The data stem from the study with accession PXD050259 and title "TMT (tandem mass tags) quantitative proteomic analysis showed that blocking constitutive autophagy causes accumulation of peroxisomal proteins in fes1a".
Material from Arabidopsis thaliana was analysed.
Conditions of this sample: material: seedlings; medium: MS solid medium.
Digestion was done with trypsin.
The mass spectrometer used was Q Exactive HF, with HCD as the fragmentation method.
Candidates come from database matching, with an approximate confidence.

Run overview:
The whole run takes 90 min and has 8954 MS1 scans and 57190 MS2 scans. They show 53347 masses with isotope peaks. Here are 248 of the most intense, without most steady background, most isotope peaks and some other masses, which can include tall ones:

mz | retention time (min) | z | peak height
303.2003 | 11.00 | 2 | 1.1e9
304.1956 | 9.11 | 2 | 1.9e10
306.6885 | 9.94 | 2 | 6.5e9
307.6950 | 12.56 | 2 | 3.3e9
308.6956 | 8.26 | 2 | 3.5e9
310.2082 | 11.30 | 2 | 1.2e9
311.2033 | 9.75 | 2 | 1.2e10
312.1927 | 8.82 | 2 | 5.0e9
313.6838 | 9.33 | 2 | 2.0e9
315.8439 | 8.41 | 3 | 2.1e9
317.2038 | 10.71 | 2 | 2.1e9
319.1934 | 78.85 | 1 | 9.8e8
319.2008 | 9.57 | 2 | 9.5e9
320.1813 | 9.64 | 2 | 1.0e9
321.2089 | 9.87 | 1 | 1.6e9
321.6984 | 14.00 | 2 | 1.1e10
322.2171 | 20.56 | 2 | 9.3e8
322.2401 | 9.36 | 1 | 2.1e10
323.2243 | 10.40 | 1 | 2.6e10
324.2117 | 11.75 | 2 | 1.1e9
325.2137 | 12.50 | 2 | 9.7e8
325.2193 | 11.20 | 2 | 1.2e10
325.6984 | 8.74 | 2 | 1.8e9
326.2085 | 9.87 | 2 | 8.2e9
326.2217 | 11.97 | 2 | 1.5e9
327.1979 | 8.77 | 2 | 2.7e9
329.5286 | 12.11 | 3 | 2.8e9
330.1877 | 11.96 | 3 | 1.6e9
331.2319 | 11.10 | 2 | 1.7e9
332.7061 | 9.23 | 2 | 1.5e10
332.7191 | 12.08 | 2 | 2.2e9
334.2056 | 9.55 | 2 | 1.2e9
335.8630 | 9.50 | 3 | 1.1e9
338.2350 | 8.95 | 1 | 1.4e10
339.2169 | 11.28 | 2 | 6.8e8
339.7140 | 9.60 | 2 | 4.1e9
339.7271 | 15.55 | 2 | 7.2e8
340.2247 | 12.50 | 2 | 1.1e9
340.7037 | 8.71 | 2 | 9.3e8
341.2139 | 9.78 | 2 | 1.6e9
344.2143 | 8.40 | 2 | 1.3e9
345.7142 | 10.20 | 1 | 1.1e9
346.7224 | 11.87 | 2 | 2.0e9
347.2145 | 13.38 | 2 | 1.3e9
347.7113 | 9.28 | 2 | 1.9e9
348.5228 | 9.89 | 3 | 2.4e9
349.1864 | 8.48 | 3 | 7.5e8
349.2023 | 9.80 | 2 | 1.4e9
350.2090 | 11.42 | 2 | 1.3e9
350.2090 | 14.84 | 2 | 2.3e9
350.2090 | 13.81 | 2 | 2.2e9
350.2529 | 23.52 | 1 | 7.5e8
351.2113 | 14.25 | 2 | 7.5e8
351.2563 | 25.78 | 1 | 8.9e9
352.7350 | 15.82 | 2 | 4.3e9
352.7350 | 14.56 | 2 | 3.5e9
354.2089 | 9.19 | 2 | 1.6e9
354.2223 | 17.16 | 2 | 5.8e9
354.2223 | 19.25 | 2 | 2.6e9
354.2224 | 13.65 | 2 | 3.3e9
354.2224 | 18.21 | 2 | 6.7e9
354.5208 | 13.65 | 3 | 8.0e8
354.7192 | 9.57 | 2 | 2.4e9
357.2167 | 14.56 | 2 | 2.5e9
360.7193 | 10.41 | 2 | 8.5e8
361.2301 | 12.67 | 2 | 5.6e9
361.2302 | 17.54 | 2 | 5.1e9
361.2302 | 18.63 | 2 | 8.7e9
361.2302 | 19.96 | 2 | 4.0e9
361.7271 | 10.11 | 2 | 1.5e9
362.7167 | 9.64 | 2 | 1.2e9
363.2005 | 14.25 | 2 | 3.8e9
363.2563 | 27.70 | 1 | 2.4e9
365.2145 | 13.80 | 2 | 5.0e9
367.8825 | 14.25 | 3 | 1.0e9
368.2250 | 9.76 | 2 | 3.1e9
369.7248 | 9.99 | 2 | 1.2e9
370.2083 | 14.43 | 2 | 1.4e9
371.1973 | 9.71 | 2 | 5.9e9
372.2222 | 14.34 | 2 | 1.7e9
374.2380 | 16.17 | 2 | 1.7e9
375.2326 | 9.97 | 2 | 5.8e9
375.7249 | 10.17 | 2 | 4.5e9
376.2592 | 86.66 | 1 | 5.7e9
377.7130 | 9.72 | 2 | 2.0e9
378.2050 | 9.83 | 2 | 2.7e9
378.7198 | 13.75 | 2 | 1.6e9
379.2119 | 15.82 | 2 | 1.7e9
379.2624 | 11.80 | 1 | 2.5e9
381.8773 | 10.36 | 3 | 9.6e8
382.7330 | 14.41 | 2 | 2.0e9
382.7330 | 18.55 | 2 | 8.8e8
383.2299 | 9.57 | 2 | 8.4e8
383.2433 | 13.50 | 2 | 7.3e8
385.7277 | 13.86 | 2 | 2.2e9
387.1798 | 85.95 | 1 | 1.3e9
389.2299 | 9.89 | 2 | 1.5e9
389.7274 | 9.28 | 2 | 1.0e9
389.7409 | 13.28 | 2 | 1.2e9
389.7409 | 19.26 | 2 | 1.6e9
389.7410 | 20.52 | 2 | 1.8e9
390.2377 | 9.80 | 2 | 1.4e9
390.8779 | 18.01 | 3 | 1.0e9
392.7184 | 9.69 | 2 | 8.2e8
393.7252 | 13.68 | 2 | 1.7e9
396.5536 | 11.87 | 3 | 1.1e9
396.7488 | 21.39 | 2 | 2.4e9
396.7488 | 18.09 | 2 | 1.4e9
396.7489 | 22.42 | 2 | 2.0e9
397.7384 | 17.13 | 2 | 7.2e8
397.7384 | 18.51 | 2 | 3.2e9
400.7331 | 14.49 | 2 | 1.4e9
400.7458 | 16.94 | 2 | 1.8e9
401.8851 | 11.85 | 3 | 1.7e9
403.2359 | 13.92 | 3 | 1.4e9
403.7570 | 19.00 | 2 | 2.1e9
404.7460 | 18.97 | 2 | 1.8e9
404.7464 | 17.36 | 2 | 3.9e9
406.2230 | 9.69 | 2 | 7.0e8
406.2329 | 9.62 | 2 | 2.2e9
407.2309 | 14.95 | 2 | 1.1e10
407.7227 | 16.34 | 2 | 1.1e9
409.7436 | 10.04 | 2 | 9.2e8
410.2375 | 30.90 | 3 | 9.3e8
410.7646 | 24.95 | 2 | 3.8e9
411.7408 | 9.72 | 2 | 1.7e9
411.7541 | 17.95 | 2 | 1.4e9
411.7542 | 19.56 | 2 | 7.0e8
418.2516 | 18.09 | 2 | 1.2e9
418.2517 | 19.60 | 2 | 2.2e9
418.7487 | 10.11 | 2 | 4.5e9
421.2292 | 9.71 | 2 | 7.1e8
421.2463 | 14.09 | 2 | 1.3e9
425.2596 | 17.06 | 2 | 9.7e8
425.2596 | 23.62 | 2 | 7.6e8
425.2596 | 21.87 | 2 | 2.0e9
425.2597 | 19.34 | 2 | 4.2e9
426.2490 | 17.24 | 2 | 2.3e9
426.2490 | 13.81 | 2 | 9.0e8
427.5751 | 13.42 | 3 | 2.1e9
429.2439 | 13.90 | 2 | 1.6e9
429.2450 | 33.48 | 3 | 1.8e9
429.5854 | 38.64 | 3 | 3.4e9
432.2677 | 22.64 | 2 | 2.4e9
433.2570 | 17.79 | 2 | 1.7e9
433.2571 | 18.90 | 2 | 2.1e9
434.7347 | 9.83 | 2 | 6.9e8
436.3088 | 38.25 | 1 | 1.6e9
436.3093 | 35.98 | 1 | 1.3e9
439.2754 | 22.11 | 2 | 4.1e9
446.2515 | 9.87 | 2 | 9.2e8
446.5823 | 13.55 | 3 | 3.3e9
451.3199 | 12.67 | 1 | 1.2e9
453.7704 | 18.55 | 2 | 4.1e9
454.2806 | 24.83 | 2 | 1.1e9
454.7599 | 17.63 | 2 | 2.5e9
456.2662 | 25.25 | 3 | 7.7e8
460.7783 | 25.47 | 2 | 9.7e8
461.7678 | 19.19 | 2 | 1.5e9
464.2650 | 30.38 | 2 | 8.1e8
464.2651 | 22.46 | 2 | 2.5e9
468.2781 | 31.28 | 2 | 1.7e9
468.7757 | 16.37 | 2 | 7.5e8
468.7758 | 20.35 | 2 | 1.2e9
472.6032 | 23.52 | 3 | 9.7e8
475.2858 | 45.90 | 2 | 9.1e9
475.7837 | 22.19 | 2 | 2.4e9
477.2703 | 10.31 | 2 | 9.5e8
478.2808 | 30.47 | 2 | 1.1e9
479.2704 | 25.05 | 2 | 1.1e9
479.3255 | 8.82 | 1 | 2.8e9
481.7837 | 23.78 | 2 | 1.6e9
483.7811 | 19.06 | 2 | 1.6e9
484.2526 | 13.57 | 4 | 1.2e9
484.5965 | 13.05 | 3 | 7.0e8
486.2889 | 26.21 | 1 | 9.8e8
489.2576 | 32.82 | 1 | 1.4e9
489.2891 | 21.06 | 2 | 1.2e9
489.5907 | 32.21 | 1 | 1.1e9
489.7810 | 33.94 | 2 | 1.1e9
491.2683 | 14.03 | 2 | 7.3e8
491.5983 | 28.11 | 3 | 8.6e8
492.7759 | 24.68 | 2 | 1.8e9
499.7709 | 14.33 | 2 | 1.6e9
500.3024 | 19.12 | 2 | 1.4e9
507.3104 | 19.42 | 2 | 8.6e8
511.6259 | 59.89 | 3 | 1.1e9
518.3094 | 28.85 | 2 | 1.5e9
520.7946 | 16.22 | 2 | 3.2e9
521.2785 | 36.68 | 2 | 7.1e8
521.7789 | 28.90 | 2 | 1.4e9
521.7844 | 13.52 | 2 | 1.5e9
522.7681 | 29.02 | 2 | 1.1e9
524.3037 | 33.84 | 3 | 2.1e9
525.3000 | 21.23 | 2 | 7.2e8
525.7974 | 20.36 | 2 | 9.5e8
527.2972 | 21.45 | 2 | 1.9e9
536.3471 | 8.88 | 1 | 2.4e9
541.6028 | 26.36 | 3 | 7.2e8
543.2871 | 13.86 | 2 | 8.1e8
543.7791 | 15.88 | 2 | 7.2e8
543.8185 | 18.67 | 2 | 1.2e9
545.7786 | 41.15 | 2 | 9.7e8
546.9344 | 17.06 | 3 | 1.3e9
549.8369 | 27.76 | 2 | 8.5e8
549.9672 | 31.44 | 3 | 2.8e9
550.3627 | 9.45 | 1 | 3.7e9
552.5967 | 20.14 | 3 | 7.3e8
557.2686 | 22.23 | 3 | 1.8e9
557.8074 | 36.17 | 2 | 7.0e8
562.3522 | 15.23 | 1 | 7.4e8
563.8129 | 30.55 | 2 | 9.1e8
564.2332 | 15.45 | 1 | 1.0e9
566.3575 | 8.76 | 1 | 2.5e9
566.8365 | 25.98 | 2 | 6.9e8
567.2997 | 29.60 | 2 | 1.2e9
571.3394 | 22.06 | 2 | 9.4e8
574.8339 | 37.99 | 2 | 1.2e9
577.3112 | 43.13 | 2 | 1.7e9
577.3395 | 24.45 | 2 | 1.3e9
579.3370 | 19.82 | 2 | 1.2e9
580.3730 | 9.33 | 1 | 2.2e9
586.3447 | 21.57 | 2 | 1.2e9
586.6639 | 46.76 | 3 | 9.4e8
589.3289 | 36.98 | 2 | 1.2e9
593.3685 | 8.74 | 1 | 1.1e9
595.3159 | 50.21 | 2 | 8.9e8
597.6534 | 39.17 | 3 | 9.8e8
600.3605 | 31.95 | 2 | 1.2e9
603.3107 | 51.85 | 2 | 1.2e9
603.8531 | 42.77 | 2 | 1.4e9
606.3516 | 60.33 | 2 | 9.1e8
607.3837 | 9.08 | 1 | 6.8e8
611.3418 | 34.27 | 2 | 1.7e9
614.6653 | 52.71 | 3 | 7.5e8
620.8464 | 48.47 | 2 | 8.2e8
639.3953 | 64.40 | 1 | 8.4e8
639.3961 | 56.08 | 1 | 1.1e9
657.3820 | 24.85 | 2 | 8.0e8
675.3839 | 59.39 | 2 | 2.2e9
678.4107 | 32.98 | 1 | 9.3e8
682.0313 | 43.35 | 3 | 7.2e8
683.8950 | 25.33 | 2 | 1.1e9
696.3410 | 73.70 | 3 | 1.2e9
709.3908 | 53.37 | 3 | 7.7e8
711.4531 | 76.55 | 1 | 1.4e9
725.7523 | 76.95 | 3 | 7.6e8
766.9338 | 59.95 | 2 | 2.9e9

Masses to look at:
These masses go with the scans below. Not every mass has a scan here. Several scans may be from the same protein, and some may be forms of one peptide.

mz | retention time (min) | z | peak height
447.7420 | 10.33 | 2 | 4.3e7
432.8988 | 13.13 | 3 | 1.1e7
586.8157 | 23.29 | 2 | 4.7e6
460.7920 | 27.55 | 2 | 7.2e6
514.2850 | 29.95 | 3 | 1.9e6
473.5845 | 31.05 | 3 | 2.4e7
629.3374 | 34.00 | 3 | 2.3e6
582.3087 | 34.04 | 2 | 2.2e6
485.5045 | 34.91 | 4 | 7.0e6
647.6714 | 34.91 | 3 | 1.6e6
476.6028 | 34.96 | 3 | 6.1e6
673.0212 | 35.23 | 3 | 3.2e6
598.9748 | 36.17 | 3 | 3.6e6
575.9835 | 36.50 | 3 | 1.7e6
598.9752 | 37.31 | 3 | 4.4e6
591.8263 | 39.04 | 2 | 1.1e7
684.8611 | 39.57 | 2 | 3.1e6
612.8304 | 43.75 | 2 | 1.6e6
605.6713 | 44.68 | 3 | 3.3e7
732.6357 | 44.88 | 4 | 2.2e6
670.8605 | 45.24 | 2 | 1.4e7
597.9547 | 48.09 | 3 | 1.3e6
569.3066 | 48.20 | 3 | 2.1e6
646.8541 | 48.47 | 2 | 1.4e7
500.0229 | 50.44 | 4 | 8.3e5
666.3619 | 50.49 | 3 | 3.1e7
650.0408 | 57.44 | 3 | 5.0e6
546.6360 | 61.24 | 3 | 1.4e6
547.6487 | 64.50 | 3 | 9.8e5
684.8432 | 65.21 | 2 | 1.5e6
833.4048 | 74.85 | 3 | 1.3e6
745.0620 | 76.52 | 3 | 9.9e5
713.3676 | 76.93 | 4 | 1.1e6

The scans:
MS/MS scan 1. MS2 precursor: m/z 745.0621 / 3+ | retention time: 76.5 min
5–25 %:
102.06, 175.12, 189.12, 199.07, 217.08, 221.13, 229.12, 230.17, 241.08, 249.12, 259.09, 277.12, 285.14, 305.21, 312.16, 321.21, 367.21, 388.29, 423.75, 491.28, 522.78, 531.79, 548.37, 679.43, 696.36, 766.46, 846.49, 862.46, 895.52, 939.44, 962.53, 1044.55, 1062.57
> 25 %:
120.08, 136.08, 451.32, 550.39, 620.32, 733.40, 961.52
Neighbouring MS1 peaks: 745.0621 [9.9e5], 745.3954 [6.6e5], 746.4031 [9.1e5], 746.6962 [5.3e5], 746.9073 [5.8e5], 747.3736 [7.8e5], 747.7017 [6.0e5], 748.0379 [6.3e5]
Ion assignments: 451.32 y1, 550.39 y2, 679.43 y3, 766.46 y4, 491.28 b2, 620.32 b3, 733.40 b4, 846.49 b5, 961.52 b6, 1062.57 b7, 1044.55 b7-H2O, 199.07 int(DT-H2O), 217.08 int(DT), 221.13 int(TF-CO), 229.12 int(LD), 241.08 int(EE-H2O), 249.12 int(TF), 259.09 int(EE), 277.12 int(FE), 102.06 E immonium, 120.08 F immonium, 305.21 cleaved tag
Matches: {"(+304.21)-GEEILDTFEESEVK(+304.21)": "confident"}
Source protein: AAA-ATPase At2g18193 (At2g18193, Q8GW96)

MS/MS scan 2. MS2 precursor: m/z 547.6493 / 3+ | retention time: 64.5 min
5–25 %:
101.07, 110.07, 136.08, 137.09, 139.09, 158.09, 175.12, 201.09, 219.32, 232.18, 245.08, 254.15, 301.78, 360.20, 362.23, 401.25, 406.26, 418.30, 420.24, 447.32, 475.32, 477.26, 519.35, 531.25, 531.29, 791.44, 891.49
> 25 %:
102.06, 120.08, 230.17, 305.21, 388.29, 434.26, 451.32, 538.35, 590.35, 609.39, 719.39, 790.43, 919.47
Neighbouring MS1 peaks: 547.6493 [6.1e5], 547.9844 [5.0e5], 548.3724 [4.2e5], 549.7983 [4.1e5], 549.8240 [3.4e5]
Ion assignments: 451.32 y1, 538.35 y2, 609.39 y3, 420.24 b1, 477.26 b2, 590.35 b3, 719.39 b4, 790.43 b5, 919.47 b6, 201.09 int(EA), 102.06 E immonium, 305.21 cleaved tag
Matches: {"(+304.21)-DGLEAELASK(+304.21)": "confident"}
Source protein: NAB domain-containing protein (At1g64330, A0A5S9WRX0)

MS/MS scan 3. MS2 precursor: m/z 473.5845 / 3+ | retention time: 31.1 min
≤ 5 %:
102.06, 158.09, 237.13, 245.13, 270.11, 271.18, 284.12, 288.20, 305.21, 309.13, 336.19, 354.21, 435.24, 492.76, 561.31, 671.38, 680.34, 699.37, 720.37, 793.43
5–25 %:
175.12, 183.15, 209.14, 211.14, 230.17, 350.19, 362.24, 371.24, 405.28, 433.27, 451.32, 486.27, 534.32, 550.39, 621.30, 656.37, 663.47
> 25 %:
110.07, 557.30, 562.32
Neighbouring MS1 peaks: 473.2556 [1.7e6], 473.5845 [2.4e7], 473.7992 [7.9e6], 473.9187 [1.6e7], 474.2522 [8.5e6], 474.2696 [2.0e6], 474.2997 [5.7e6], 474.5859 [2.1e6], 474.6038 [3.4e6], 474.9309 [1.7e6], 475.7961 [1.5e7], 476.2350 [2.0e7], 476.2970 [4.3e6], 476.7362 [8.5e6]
Ion assignments: 175.12 y1, 288.20 y2, 435.24 y3, 621.30 y5, 720.37 y6, 362.24 b1, 433.27 b2, 562.32 b3, 699.37 b4, 350.19 b4++, 492.76 b7++, 158.09 y1-NH3, 271.18 y2-NH3, 371.24 y3-CH4SO, 486.27 y4-CH4SO, 557.30 y5-CH4SO, 656.37 y6-CH4SO, 793.43 y7-CH4SO, 405.28 a2, 534.32 a3, 671.38 a4, 209.14 int(HV-CO), 237.13 int(HV), 102.06 E immonium, 110.07 H immonium, 305.21 cleaved tag
Matches: {"(+304.21)-GAEHVADM(+15.99)LR": "confident"}
Source protein: T10O24.12 (Q9XIK2)

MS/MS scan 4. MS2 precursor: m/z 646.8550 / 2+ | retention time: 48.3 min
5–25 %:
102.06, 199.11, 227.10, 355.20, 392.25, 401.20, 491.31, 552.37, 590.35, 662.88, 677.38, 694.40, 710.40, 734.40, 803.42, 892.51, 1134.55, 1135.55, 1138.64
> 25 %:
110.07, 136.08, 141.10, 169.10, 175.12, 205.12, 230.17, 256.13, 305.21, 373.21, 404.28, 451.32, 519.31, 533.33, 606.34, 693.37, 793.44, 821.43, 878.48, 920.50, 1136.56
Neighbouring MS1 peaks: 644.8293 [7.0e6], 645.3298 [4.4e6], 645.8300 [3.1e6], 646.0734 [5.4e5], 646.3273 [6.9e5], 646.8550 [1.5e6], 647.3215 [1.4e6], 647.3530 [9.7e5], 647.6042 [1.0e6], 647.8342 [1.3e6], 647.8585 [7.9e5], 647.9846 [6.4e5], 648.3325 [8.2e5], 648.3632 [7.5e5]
Ion assignments: 205.12 y2, 373.21 y4, 392.25 b1, 491.31 b2, 606.34 b3, 693.37 b4, 821.43 b5, 920.50 b6, 355.20 y4-H2O, 803.42 b5-H2O, 793.44 a5, 892.51 a6, 256.13 int(PAS), 305.21 cleaved tag
Matches: {"(+304.21)-SVDSQVPASV": "confident"}
Source protein: 3-isopropylmalate dehydrogenase 2, chloroplastic (IMDH2, P93832)

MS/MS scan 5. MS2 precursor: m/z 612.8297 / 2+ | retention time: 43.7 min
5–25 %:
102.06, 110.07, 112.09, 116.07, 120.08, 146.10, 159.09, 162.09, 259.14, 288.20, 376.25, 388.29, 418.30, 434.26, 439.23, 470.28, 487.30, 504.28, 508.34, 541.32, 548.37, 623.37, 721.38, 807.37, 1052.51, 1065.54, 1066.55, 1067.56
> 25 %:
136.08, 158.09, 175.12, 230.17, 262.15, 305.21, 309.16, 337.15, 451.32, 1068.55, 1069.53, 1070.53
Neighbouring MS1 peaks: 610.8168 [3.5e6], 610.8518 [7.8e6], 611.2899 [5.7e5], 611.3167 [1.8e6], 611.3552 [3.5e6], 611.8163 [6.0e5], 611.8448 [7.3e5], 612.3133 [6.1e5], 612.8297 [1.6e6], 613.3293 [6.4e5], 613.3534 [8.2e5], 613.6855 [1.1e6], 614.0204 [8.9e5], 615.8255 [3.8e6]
Ion assignments: 175.12 y1, 262.15 y2, 504.28 y4, 721.38 b3, 158.09 y1-NH3, 102.06 E immonium, 112.09 R-NH3 immonium, 159.09 W immonium, 305.21 cleaved tag
Matches: {"(+304.21)-WTELESR": "possible"}
Source protein: Uncharacterized protein (AXX17_At2g05420, A0A178VRJ2), if the peptide is right

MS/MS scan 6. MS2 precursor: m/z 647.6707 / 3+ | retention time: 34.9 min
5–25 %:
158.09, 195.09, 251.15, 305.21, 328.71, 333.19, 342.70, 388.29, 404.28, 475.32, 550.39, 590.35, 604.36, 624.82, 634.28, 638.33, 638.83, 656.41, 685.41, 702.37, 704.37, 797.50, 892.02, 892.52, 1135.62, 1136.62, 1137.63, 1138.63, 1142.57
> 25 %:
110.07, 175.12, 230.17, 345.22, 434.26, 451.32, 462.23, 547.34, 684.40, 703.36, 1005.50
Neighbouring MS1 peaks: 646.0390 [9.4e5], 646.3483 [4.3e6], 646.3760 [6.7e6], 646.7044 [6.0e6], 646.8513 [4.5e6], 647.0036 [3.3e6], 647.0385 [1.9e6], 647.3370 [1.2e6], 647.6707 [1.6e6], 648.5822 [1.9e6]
Ion assignments: 175.12 y1, 333.19 y3, 462.23 y4, 634.28 y6, 434.26 b1, 547.34 b2, 684.40 b3, 342.70 b3++, 158.09 y1-NH3, 656.41 a3, 110.07 H immonium, 305.21 cleaved tag
Matches: {"(+304.21)-ELHLHGNSIGDEGTR isolated at M+2": "probable"}
Source protein: T10O24.12 (Q9XIK2)

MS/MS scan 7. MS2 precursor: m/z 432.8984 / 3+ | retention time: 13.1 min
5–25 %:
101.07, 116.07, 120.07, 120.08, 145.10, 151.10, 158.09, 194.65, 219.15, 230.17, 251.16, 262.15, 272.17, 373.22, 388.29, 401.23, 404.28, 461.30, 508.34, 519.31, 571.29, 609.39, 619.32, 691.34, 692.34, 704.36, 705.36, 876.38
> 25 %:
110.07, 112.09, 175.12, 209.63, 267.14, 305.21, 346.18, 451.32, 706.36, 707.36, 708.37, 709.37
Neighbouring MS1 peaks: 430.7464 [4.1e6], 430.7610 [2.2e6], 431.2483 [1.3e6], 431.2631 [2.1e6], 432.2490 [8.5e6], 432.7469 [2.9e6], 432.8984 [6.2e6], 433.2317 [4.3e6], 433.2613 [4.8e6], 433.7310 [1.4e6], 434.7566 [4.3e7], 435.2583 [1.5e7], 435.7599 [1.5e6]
Ion assignments: 175.12 y1, 209.63 y3++, 267.14 y4++, 404.28 b1, 461.30 b2, 158.09 y1-NH3, 401.23 y3-NH3, 876.38 y8-NH3, 112.09 R-NH3 immonium, 305.21 cleaved tag
Matches: {"(+304.21)-VGSTDDSRR": "confident"}
Source protein: Endochitinase EP3 (EP3, Q9M2U5)

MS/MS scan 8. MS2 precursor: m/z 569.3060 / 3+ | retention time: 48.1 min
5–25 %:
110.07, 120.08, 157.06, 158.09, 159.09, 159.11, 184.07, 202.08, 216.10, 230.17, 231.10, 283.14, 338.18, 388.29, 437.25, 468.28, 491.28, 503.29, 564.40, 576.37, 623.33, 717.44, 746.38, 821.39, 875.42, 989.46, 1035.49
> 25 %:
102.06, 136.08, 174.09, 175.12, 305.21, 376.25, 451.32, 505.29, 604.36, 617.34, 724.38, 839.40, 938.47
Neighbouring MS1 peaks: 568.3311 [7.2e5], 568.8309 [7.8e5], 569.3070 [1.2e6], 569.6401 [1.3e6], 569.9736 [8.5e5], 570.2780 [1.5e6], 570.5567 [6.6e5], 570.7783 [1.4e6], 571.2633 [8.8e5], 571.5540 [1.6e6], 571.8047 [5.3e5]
Ion assignments: 175.12 y1, 503.29 y4, 617.34 y5, 746.38 y6, 875.42 y7, 989.46 y8, 376.25 b1, 505.29 b2, 604.36 b3, 717.44 b4, 158.09 y1-NH3, 576.37 a3, 216.10 int(NT), 102.06 E immonium, 305.21 cleaved tag
Matches: {"(+304.21)-AEVLNEENTNLR": "confident"}
Source protein: bZIP transcription factor 16 (BZIP16, Q501B2)

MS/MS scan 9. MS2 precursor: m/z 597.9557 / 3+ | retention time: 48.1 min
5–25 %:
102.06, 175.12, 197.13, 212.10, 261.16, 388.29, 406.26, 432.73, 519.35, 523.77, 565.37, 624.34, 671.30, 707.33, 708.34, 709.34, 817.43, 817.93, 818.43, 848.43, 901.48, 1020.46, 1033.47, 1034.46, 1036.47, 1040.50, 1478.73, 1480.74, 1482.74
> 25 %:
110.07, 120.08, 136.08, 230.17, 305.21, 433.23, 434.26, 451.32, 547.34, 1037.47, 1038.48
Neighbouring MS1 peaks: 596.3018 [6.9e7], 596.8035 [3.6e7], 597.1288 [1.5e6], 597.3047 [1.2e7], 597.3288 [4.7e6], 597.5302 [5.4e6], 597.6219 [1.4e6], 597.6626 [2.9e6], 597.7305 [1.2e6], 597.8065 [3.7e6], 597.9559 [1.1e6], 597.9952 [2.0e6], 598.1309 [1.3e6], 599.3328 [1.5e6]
Ion assignments: 175.12 y1, 1020.46 y10, 406.26 b1, 624.34 b3, 102.06 E immonium, 120.08 F immonium, 305.21 cleaved tag
Matches: {"(+304.21)-TM(+15.99)AFSSAEEAAAER isolated at M+1": "unlikely"}
Source protein: Pentatricopeptide repeat-containing protein At1g10270 (GRP23, Q9SY69), if the peptide is right

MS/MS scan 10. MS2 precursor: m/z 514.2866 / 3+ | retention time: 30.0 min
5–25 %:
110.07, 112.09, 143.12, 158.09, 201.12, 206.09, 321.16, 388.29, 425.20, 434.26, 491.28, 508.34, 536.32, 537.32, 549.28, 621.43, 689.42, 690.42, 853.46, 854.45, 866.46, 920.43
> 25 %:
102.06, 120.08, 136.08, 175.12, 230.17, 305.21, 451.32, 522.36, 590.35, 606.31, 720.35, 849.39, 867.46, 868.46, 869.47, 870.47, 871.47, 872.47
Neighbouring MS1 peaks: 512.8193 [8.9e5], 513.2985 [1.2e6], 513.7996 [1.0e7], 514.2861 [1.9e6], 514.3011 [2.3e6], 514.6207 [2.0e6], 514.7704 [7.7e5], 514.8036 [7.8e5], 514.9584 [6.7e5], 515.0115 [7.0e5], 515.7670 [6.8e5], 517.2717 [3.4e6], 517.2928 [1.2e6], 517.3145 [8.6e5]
Ion assignments: 451.32 y1, 522.36 y2, 621.43 y3, 434.26 b1, 549.28 b2, 606.31 b3, 720.35 b4, 849.39 b5, 920.43 b6, 102.06 E immonium, 305.21 cleaved tag
Matches: {"(+304.21)-EDGNEAVAK(+304.21)": "confident"}
Source protein: 12-oxophytodienoate reductase 2 (OPR2, Q8GYB8)

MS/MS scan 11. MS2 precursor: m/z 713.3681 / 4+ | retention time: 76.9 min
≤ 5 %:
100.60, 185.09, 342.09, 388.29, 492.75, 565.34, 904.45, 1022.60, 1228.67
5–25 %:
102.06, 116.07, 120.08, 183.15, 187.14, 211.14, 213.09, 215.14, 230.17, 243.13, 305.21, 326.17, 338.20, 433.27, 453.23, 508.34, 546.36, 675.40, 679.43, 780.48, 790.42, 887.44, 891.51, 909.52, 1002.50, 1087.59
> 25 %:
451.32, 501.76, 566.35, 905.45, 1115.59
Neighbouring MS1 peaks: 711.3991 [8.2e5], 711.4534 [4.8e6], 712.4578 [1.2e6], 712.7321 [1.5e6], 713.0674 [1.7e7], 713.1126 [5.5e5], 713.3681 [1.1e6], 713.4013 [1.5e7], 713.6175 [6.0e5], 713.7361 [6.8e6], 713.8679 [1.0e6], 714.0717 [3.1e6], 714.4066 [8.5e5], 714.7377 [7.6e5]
Ion assignments: 451.32 y1, 508.34 y2, 102.06 E immonium, 120.08 F immonium, 305.21 cleaved tag
Matches: {"(+304.21)-DLGINDEVM(+15.99)LLSDGN(+0.98)GEFTGK(+304.21) isolated at M+1": "unlikely", "(+304.21)-PTMMAAREESEQVMFGALDK(+304.21) isolated at M+1": "unlikely", "(+304.21)-DLGINDEVM(+15.99)LLSDGNGEFTGK(+304.21) isolated at M+2": "unlikely", "(+304.21)-DLGIN(+0.98)DEVM(+15.99)LLSDGNGEFTGK(+304.21) isolated at M+1": "unlikely"}
Source protein: Peroxiredoxin-2E, chloroplastic (PRXIIE, Q949U7), if the peptide is right

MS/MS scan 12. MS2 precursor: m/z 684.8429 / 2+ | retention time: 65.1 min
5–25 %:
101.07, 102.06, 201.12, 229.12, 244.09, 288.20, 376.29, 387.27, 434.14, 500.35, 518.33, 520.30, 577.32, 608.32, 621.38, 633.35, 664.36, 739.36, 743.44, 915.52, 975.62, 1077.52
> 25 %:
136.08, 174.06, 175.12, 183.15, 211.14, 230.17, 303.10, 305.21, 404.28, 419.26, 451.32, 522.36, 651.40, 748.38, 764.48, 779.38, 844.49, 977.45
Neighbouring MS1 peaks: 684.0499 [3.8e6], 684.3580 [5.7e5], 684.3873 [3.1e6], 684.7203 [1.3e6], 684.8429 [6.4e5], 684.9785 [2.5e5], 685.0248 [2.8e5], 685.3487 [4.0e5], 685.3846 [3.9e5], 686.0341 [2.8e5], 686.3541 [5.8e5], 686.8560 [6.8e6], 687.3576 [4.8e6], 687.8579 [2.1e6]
Ion assignments: 451.32 y1, 522.36 y2, 651.40 y3, 174.06 b1, 303.10 b2, 434.14 b3, 102.06 E immonium, 305.21 cleaved tag
Matches: {"(+42.01)-MEMVNAEAK(+304.21)": "likely"}
Source protein: 12-oxophytodienoate reductase 2 (OPR2, Q8GYB8), if the peptide is right
Further peaks fit a co-eluting peptide: (+304.21)-NTGSDLDQATNELVIR (3+), giving 175.12 y1, 288.20 y2, 387.27 y3, 500.35 y4, 520.30 b2, 577.32 b3, 664.36 b4, 743.44 y6, 779.38 b5, 844.49 y7, 915.52 y8

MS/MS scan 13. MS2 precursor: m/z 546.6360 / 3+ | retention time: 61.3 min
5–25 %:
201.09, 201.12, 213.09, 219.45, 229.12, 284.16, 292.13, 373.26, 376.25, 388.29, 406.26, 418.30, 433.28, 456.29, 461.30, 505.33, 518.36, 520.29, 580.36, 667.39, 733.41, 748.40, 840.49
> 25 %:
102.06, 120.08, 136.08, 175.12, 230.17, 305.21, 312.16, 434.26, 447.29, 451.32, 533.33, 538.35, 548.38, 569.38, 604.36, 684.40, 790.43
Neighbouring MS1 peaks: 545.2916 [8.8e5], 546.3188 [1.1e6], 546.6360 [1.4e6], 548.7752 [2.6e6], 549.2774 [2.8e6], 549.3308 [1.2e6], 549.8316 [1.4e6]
Ion assignments: 175.12 y1, 373.26 y3, 520.29 y4, 748.40 y6, 434.26 b1, 533.33 b2, 604.36 b3, 733.41 b4, 790.43 b5, 456.29 y4-CH4SO, 569.38 y5-CH4SO, 684.40 y6-CH4SO, 840.49 y8-CH4SO, 406.26 a1, 505.33 a2, 102.06 E immonium, 305.21 cleaved tag
Matches: {"(+304.21)-EVAEGVDLM(+15.99)VVR isolated at M+1": "confident"}
Source protein: 3-isopropylmalate dehydrogenase 2, chloroplastic (IMDH2, P93832)

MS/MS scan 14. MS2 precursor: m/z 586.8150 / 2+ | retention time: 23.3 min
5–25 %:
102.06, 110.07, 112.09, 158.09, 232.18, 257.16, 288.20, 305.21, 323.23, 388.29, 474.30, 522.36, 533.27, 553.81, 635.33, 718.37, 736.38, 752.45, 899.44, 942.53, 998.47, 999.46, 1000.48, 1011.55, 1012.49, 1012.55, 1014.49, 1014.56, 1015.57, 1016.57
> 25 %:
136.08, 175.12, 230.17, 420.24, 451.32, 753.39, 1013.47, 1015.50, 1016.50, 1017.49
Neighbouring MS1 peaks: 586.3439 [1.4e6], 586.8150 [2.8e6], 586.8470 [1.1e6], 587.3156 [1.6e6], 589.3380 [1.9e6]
Ion assignments: 175.12 y1, 753.39 y6, 420.24 b1, 635.33 b3, 736.38 b4, 899.44 b5, 158.09 y1-NH3, 257.16 y2-NH3, 718.37 b4-H2O, 112.09 R-NH3 immonium, 136.08 Y immonium, 305.21 cleaved tag
Matches: {"(+304.21)-DSQTYVR": "confident"}
Source protein: Bifunctional protein FolD 1, mitochondrial (FOLD1, A2RVV7)

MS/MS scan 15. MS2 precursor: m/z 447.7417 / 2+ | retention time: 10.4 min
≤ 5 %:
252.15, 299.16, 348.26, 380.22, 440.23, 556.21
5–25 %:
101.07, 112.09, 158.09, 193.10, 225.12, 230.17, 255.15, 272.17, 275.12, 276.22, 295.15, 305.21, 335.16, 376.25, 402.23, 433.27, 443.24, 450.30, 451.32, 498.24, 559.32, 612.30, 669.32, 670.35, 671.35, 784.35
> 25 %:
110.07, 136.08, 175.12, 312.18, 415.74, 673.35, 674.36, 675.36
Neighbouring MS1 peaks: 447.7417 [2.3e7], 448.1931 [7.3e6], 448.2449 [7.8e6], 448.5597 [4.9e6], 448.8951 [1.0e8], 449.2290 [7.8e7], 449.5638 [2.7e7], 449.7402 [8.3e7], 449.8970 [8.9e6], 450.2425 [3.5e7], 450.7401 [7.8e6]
Ion assignments: none
Matches: unidentified

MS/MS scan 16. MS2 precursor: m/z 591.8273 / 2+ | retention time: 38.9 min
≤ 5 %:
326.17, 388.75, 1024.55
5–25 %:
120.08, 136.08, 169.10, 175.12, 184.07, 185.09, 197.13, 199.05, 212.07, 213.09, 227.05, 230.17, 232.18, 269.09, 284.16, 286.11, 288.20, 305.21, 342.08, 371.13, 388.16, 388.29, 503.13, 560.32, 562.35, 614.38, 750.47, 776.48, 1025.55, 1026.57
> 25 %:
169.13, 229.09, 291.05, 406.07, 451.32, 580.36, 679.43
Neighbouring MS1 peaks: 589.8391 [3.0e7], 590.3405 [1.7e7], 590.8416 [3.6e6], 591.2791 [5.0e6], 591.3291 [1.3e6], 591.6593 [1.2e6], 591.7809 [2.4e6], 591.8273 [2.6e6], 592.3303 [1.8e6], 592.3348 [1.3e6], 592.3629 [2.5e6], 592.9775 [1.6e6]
Ion assignments: 451.32 y1, 580.36 y2, 679.43 y3, 750.47 y4, 229.09 b2, 286.11 b3, 562.35 y2-H2O, 212.07 b2-NH3, 269.09 b3-NH3, 120.08 F immonium, 305.21 cleaved tag
Matches: {"NNGFAVEK(+304.21)": "confident"}
Source protein: Alba DNA/RNA-binding protein (IRP5, Q9LP53)

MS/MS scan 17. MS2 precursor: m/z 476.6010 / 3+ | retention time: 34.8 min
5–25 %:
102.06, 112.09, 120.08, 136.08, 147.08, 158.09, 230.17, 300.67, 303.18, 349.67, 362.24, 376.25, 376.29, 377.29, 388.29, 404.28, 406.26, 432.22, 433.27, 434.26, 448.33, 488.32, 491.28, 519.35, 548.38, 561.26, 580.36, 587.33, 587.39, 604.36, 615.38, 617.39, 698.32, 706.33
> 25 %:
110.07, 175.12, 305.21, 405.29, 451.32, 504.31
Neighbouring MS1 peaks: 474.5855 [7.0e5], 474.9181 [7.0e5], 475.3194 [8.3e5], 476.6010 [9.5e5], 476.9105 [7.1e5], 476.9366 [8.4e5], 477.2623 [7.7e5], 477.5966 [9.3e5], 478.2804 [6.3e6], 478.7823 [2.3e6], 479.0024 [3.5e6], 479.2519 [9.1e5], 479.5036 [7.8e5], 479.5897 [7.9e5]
Ion assignments: 175.12 y1, 303.18 y3, 432.22 y4, 561.26 y5, 698.32 y6, 349.67 y6++, 362.24 b1, 433.27 b2, 504.31 b3, 617.39 b4, 158.09 y1-NH3, 102.06 E immonium, 110.07 H immonium, 112.09 R-NH3 immonium, 305.21 cleaved tag
Matches: {"(+304.21)-GAALLHEEGAR": "confident"}
Source protein: Ribose-phosphate pyrophosphokinase 2, chloroplastic (PRS2, Q42583)

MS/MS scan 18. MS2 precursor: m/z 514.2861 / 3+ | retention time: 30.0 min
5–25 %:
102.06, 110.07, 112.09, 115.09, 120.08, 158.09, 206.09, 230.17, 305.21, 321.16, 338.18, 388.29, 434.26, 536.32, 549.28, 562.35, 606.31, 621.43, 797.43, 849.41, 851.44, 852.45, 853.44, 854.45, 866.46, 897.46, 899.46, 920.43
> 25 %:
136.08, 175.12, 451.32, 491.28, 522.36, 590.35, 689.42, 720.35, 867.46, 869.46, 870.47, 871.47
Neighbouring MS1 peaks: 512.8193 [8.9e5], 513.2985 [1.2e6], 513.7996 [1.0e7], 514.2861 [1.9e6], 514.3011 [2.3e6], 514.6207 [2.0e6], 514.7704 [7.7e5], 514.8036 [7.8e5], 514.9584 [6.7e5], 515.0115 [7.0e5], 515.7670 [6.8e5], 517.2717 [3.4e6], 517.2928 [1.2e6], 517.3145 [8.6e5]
Same precursor as scan 10 and at about the same time. Shared peaks include that scan's b1, b2, b3, b4, b6, y1, y2 and y3.
Ion assignments: 451.32 y1, 522.36 y2, 621.43 y3, 434.26 b1, 549.28 b2, 606.31 b3, 720.35 b4, 920.43 b6, 102.06 E immonium, 305.21 cleaved tag
Matches: {"(+304.21)-EDGNEAVAK(+304.21)": "confident"}
Source protein: 12-oxophytodienoate reductase 2 (OPR2, Q8GYB8)

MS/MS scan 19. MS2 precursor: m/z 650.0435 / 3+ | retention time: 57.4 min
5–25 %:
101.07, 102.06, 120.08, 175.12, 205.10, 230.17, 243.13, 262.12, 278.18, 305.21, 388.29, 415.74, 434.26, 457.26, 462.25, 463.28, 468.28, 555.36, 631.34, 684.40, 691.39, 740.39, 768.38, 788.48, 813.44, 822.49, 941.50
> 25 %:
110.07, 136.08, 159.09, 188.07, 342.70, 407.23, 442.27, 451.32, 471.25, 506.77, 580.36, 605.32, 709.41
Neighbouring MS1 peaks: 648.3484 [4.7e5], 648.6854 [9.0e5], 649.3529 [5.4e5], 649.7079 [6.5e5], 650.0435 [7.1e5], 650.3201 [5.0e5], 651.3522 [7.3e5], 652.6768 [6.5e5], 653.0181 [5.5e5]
Ion assignments: 451.32 y1, 580.36 y2, 709.41 y3, 822.49 y4, 442.27 b1, 555.36 b2, 278.18 b2++, 684.40 b3, 342.70 b3++, 813.44 b4, 407.23 b4++, 941.50 b5, 471.25 b5++, 506.77 b6++, 691.39 y3-H2O, 462.25 b5-H2O++, 740.39 b10-NH3++, 243.13 int(LE), 101.07 Q immonium, 102.06 E immonium, 110.07 H immonium, 305.21 cleaved tag
Matches: {"(+304.21)-HLEEQALLEEK(+304.21) isolated at M+1": "confident"}
Source protein: NAB domain-containing protein (At1g64330, A0A5S9WRX0)

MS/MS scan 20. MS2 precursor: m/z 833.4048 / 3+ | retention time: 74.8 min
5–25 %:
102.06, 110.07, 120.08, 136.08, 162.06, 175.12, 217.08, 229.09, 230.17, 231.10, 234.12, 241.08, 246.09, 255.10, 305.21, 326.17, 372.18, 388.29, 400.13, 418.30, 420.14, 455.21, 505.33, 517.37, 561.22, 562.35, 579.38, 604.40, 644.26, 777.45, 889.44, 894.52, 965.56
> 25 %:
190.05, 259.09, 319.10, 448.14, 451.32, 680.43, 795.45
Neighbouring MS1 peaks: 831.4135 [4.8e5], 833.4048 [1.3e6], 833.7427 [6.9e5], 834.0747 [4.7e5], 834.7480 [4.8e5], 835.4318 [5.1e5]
Ion assignments: 451.32 y1, 579.38 y2, 680.43 y3, 795.45 y4, 894.52 y5, 965.56 y6, 190.05 b1, 319.10 b2, 448.14 b3, 561.22 b4, 562.35 y2-NH3, 777.45 y4-H2O, 255.10 b2-CH4SO, 644.26 b5-H2O, 162.06 a1, 420.14 a3, 217.08 int(DT), 229.09 int(NN), 231.10 int(TE), 241.08 int(EE-H2O), 246.09 int(NM), 259.09 int(EE), 372.18 int(EEI), 102.06 E immonium, 305.21 cleaved tag
Matches: {"(+42.01)-M(+15.99)EEITEGVNNMNLAVDTQK(+304.21)": "confident"}
Source protein: Alba DNA/RNA-binding protein (IRP5, Q9LP53)

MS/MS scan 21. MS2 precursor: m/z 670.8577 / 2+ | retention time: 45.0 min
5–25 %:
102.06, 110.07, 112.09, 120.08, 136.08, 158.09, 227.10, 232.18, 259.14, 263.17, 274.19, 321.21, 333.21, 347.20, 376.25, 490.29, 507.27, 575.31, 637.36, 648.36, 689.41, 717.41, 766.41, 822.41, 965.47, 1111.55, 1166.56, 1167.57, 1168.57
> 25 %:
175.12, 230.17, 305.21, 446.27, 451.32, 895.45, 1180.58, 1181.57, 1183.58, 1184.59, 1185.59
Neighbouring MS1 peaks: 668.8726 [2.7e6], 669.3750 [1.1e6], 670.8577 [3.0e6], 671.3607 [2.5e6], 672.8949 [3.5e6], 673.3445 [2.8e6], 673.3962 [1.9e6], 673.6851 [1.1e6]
Ion assignments: 175.12 y1, 347.20 y3, 446.27 y4, 575.31 y5, 965.47 y8, 376.25 b1, 490.29 b2, 637.36 b3, 766.41 b4, 895.45 b5, 158.09 y1-NH3, 259.14 y2-NH3, 102.06 E immonium, 112.09 R-NH3 immonium, 120.08 F immonium, 305.21 cleaved tag
Matches: {"(+304.21)-ANFEEVATR": "confident"}
Source protein: Peptidyl-prolyl cis-trans isomerase Pin1 (PIN1, Q9SL42)

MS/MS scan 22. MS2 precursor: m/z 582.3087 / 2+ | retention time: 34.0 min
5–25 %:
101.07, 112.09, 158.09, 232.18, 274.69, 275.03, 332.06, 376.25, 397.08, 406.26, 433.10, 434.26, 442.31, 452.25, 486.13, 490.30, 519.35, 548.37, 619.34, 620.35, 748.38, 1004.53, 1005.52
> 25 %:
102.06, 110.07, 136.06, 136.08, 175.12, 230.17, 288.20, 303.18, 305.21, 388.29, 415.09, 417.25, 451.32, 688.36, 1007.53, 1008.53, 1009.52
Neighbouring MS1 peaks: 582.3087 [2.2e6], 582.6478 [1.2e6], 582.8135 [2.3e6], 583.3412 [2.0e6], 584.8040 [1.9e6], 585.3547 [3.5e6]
Ion assignments: none
Matches: no reliable match

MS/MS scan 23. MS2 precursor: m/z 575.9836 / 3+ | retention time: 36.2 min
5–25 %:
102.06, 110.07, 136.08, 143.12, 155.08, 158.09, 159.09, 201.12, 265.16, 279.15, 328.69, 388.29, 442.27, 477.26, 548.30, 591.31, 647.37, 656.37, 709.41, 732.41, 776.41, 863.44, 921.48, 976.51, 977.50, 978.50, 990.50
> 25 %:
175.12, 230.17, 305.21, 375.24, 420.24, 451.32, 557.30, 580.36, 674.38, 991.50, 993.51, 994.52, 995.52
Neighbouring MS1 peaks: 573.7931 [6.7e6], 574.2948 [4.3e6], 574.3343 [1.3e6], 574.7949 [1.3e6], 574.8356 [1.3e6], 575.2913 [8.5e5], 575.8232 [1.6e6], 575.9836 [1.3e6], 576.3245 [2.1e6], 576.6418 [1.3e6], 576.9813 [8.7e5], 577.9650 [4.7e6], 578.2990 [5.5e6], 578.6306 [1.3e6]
Ion assignments: 451.32 y1, 580.36 y2, 420.24 b1, 557.30 b2, 279.15 b2++, 656.37 b3, 328.69 b3++, 102.06 E immonium, 110.07 H immonium, 305.21 cleaved tag
Matches: {"(+304.21)-DHVLEM(+15.99)TEK(+304.21)": "confident"}
Source protein: T10O24.12 (Q9XIK2)
Further peaks fit a co-eluting peptide: (+304.21)-GDAVESLR (2+), giving 175.12 y1, 375.24 y3, 477.26 b2, 548.30 b3, 647.37 b4, 674.38 y6, 776.41 b5, 863.44 b6

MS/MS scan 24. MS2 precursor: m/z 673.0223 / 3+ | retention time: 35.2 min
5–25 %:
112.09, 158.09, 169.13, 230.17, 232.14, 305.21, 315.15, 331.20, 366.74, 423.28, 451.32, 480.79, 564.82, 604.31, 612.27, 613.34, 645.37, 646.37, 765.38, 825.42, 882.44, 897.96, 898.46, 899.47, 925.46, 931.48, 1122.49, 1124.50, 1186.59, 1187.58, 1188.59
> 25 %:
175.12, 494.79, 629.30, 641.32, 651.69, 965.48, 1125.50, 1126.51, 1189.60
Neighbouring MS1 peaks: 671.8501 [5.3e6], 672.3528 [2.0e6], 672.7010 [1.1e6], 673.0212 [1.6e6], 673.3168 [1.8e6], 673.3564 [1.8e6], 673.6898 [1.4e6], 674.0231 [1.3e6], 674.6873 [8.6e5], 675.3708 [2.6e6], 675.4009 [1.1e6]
Ion assignments: 175.12 y1, 232.14 y2, 629.30 y6, 315.15 y6++, 825.42 y8, 882.44 y9, 331.20 b3++, 494.79 b6++, 158.09 y1-NH3, 612.27 y6-NH3, 965.48 y10-CH4SO, 651.69 prec-CH4SO+++, 112.09 R-NH3 immonium, 305.21 cleaved tag
Matches: {"(+304.21)-RAEVIDM(+15.99)GPVPGNEGR": "probable"}
Source protein: Elongation factor family protein (EMB2785, F4IPW5)

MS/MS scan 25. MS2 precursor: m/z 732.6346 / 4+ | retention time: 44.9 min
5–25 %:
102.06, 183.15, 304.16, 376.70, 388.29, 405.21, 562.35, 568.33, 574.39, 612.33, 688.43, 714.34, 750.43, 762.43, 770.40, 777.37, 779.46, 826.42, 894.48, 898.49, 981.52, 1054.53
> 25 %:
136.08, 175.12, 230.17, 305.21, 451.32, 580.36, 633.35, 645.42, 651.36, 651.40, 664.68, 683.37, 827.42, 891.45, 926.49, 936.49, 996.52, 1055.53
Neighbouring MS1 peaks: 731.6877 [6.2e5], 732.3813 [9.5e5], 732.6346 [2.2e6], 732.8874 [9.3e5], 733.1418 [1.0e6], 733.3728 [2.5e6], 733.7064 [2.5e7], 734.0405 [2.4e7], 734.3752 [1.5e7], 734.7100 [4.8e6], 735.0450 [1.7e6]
Ion assignments: 175.12 y1, 304.16 y2, 568.33 y6++, 891.45 y12++, 996.52 y14++, 664.68 y14+++, 651.36 b4, 750.43 b5, 936.49 b7, 633.35 b4-H2O, 102.06 E immonium, 305.21 cleaved tag
Matches: {"(+304.21)-TSGTVADPITEAETDNRK(+304.21)EER": "probable"}
Source protein: Protein SHORT ROOT IN SALT MEDIUM 1 (RSA1, F4IS91)

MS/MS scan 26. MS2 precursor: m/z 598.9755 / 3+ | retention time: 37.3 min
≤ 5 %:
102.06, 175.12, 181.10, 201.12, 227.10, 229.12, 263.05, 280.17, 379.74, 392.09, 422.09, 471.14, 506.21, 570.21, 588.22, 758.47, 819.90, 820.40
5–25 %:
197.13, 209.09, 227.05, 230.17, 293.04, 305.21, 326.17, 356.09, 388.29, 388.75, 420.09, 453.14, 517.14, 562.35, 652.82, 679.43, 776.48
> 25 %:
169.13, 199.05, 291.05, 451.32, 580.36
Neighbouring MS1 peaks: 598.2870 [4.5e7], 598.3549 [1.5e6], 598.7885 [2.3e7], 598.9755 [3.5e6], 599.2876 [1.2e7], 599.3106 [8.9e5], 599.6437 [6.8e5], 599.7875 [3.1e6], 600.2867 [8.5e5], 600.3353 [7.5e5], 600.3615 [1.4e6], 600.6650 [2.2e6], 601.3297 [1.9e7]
Ion assignments: 175.12 y1, 652.82 y12++, 102.06 E immonium, 305.21 cleaved tag
Matches: {"(+304.21)-AN(+0.98)GLRDEGASC(+57.02)LAR": "possible"}
Source protein: T10O24.12 (Q9XIK2), if the peptide is right

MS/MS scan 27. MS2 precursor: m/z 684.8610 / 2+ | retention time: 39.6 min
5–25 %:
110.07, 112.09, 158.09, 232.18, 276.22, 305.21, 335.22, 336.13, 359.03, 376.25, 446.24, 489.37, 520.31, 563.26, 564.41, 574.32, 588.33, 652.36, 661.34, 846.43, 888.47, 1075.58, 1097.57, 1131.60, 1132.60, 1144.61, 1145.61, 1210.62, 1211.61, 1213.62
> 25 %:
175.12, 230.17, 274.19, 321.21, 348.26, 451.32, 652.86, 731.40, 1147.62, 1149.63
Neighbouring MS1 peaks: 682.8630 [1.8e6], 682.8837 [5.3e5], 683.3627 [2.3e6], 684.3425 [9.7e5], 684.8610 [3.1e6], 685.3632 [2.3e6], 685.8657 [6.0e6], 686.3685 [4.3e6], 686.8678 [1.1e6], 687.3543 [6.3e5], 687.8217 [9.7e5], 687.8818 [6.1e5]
Ion assignments: 175.12 y1, 731.40 y6, 846.43 y7, 376.25 b1, 158.09 y1-NH3, 574.32 b3-CH4SO, 661.34 b4-CH4SO, 888.47 b6-CH4SO, 348.26 a1, 652.86 prec-CH4SO++, 112.09 R-NH3 immonium, 305.21 cleaved tag
Matches: {"(+304.21)-AM(+15.99)DSINLER": "confident"}
Source protein: Elongation factor family protein (EMB2785, F4IPW5)

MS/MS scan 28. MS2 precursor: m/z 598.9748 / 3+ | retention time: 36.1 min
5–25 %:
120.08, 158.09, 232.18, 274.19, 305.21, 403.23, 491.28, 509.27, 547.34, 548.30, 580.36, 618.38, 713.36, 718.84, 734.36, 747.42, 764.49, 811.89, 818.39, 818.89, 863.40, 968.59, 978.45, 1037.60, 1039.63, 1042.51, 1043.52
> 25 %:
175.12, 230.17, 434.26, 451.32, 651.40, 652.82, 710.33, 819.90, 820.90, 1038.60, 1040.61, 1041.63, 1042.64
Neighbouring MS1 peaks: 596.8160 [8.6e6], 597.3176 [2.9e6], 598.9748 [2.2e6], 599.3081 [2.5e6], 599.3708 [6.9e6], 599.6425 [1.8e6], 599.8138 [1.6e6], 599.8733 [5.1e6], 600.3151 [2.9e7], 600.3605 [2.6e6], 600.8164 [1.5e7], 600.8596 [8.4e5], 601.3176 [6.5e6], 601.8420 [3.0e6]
Ion assignments: 175.12 y1, 734.36 y7, 863.40 y8, 652.82 y12++, 710.33 y13++, 491.28 b2, 548.30 b3, 718.84 b11++, 158.09 y1-NH3, 305.21 cleaved tag
Matches: {"(+304.21)-AN(+0.98)GLRDEGASC(+57.02)LAR": "confident"}
Source protein: T10O24.12 (Q9XIK2)

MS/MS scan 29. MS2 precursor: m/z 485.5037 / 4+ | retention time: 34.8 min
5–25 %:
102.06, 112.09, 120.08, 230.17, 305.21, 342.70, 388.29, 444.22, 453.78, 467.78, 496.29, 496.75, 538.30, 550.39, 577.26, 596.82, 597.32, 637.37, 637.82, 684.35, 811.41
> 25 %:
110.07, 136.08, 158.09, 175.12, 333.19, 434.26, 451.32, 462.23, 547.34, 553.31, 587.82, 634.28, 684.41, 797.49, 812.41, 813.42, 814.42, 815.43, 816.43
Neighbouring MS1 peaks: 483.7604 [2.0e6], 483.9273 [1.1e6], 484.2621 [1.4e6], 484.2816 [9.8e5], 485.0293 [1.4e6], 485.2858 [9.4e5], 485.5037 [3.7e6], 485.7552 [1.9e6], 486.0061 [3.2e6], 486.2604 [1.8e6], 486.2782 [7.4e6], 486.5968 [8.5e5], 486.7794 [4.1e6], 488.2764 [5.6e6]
Ion assignments: 175.12 y1, 333.19 y3, 462.23 y4, 577.26 y5, 634.28 y6, 434.26 b1, 547.34 b2, 684.41 b3, 342.70 b3++, 797.49 b4, 467.78 b5++, 496.29 b6++, 553.31 b7++, 596.82 b8++, 158.09 y1-NH3, 444.22 y4-H2O, 587.82 b8-H2O++, 102.06 E immonium, 110.07 H immonium, 112.09 R-NH3 immonium, 305.21 cleaved tag, 597.32 b8++ M+1
Matches: {"(+304.21)-ELHLHGNSIGDEGTR": "confident"}
Source protein: T10O24.12 (Q9XIK2)

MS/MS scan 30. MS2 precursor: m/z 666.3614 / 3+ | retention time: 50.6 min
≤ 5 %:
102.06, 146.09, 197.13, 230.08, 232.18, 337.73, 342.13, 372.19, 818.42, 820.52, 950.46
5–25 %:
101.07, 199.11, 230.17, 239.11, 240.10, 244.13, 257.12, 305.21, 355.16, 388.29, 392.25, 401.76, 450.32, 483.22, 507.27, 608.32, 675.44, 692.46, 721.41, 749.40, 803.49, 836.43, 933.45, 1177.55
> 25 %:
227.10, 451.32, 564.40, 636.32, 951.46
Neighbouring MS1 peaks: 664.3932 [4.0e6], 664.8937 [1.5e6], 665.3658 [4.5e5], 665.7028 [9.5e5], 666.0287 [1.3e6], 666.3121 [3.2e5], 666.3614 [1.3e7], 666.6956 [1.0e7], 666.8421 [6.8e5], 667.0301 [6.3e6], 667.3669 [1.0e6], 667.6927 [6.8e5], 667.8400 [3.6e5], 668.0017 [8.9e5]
Ion assignments: 451.32 y1, 564.40 y2, 692.46 y3, 820.52 y4, 392.25 b1, 507.27 b2, 636.32 b3, 749.40 b4, 836.43 b5, 951.46 b6, 1177.55 b8, 675.44 y3-NH3, 803.49 y4-NH3, 818.42 b5-H2O, 933.45 b6-H2O, 608.32 a3, 721.41 a4, 199.11 int(PE-CO), 227.10 int(PE), 257.12 int(QQ), 342.13 int(DPE), 355.16 int(PEQ), 483.22 int(PEQQ), 101.07 Q immonium, 102.06 E immonium, 305.21 cleaved tag
Matches: {"(+304.21)-SDEISDPEQQIK(+304.21)": "confident"}
Source protein: hypothetical protein (At4g37300, A0A7G2F438)

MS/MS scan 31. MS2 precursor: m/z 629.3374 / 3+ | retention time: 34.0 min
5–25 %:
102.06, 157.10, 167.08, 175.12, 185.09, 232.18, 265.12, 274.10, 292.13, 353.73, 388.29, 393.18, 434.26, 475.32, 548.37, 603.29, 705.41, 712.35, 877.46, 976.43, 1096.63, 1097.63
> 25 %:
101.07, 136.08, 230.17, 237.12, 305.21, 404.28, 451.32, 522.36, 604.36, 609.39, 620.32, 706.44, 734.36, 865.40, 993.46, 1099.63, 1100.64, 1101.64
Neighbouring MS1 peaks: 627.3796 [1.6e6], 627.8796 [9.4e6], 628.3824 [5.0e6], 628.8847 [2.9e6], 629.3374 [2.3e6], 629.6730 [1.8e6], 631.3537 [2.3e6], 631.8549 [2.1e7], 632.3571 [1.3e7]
Ion assignments: 451.32 y1, 522.36 y2, 609.39 y3, 706.44 y4, 353.73 y4++, 404.28 b1, 475.32 b2, 604.36 b3, 705.41 b4, 877.46 b6, 274.10 int(TGD), 102.06 E immonium, 305.21 cleaved tag
Matches: {"(+304.21)-VAETGDTSDPSAK(+304.21)": "confident"}
Source protein: Protein SHORT ROOT IN SALT MEDIUM 1 (RSA1, F4IS91)

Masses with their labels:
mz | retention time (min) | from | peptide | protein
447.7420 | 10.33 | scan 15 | no label | -
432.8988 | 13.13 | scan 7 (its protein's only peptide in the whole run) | (+304.21)-VGSTDDSRR | EP3 (rests on one peptide)
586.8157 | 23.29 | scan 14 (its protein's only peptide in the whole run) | (+304.21)-DSQTYVR | FOLD1 (rests on one peptide)
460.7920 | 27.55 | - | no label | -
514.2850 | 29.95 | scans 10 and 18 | (+304.21)-EDGNEAVAK(+304.21) | OPR2
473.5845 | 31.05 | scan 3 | (+304.21)-GAEHVADM(+15.99)LR | T10O24.12 (Q9XIK2)
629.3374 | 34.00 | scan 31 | (+304.21)-VAETGDTSDPSAK(+304.21) | RSA1
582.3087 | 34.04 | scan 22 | no label | -
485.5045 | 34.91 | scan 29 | (+304.21)-ELHLHGNSIGDEGTR | T10O24.12 (Q9XIK2)
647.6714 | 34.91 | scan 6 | (+304.21)-ELHLHGNSIGDEGTR isolated at M+2 | T10O24.12 (Q9XIK2)
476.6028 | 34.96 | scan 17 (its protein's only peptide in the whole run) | (+304.21)-GAALLHEEGAR | PRS2 (rests on one peptide)
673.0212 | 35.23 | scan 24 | (+304.21)-RAEVIDM(+15.99)GPVPGNEGR | Elongation factor family protein (F4IPW5)
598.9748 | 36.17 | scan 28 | (+304.21)-AN(+0.98)GLRDEGASC(+57.02)LAR | T10O24.12 (Q9XIK2)
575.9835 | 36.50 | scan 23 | (+304.21)-DHVLEM(+15.99)TEK(+304.21) | T10O24.12 (Q9XIK2)
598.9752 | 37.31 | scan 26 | (+304.21)-AN(+0.98)GLRDEGASC(+57.02)LAR (only a guess) | T10O24.12 (Q9XIK2), if the peptide is right
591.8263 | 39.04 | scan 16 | NNGFAVEK(+304.21) | IRP5
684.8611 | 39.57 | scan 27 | (+304.21)-AM(+15.99)DSINLER | Elongation factor family protein (F4IPW5)
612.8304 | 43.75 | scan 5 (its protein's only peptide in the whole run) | (+304.21)-WTELESR (only a guess) | Uncharacterized protein (A0A178VRJ2), if the peptide is right (rests on one peptide)
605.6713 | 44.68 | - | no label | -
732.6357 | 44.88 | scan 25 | (+304.21)-TSGTVADPITEAETDNRK(+304.21)EER | RSA1
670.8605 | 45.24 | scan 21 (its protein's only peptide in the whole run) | (+304.21)-ANFEEVATR | PIN1 (rests on one peptide)
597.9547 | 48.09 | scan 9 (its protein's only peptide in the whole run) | (+304.21)-TM(+15.99)AFSSAEEAAAER isolated at M+1 (only a guess) | GRP23, if the peptide is right (rests on one peptide)
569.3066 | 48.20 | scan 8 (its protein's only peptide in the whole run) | (+304.21)-AEVLNEENTNLR | BZIP16 (rests on one peptide)
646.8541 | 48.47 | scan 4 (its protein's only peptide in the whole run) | (+304.21)-SVDSQVPASV | IMDH2 (rests on one peptide)
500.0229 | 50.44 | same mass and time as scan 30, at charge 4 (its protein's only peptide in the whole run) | (+304.21)-SDEISDPEQQIK(+304.21) | hypothetical protein (A0A7G2F438) (rests on one peptide)
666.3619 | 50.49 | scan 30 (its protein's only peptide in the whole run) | (+304.21)-SDEISDPEQQIK(+304.21) | hypothetical protein (A0A7G2F438) (rests on one peptide)
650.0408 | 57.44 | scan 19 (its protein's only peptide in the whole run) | (+304.21)-HLEEQALLEEK(+304.21) isolated at M+1 | NAB domain-containing protein (A0A5S9WRX0) (rests on one peptide)
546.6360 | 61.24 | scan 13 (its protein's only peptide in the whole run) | (+304.21)-EVAEGVDLM(+15.99)VVR isolated at M+1 | IMDH2 (rests on one peptide)
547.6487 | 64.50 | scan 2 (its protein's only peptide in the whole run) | (+304.21)-DGLEAELASK(+304.21) | NAB domain-containing protein (A0A5S9WRX0) (rests on one peptide)
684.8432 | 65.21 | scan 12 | (+42.01)-MEMVNAEAK(+304.21) (uncertain) | OPR2, if the peptide is right
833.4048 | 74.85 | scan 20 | (+42.01)-M(+15.99)EEITEGVNNMNLAVDTQK(+304.21) | IRP5
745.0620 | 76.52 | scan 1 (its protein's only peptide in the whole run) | (+304.21)-GEEILDTFEESEVK(+304.21) | At2g18193 (rests on one peptide)
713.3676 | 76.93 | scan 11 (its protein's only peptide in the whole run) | (+304.21)-DLGINDEVM(+15.99)LLSDGN(+0.98)GEFTGK(+304.21) isolated at M+1 (only a guess) | PRXIIE, if the peptide is right (rests on one peptide)

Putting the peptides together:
- Scans 2 and 19: 2 peptides of NAB domain-containing protein (At1g64330, A0A5S9WRX0). These scans cover residues 212-221 and 400-410 of its 555 residues.
- Scans 3, 6, 23, 28 and 29: 4 peptides of T10O24.12 (Q9XIK2). These scans cover residues 346-360, 571-580, 592-605 and 667-675 of its 681 residues. Scan 26 may belong here too.
- Scans 4 and 13: 2 peptides of 3-isopropylmalate dehydrogenase 2, chloroplastic (IMDH2, P93832). These scans cover residues 163-174 and 396-405 of its 405 residues.
- Scans 16 and 20: 2 peptides of Alba DNA/RNA-binding protein (IRP5, Q9LP53). These scans cover residues 1-19 and 70-77 of its 130 residues.
- Scans 24 and 27: 2 peptides of Elongation factor family protein (EMB2785, F4IPW5). These scans cover residues 92-100 and 487-502 of its 671 residues.
- Scans 25 and 31: 2 peptides of Protein SHORT ROOT IN SALT MEDIUM 1 (RSA1, F4IS91). These scans cover residues 806-818 and 1216-1236 of its 1340 residues.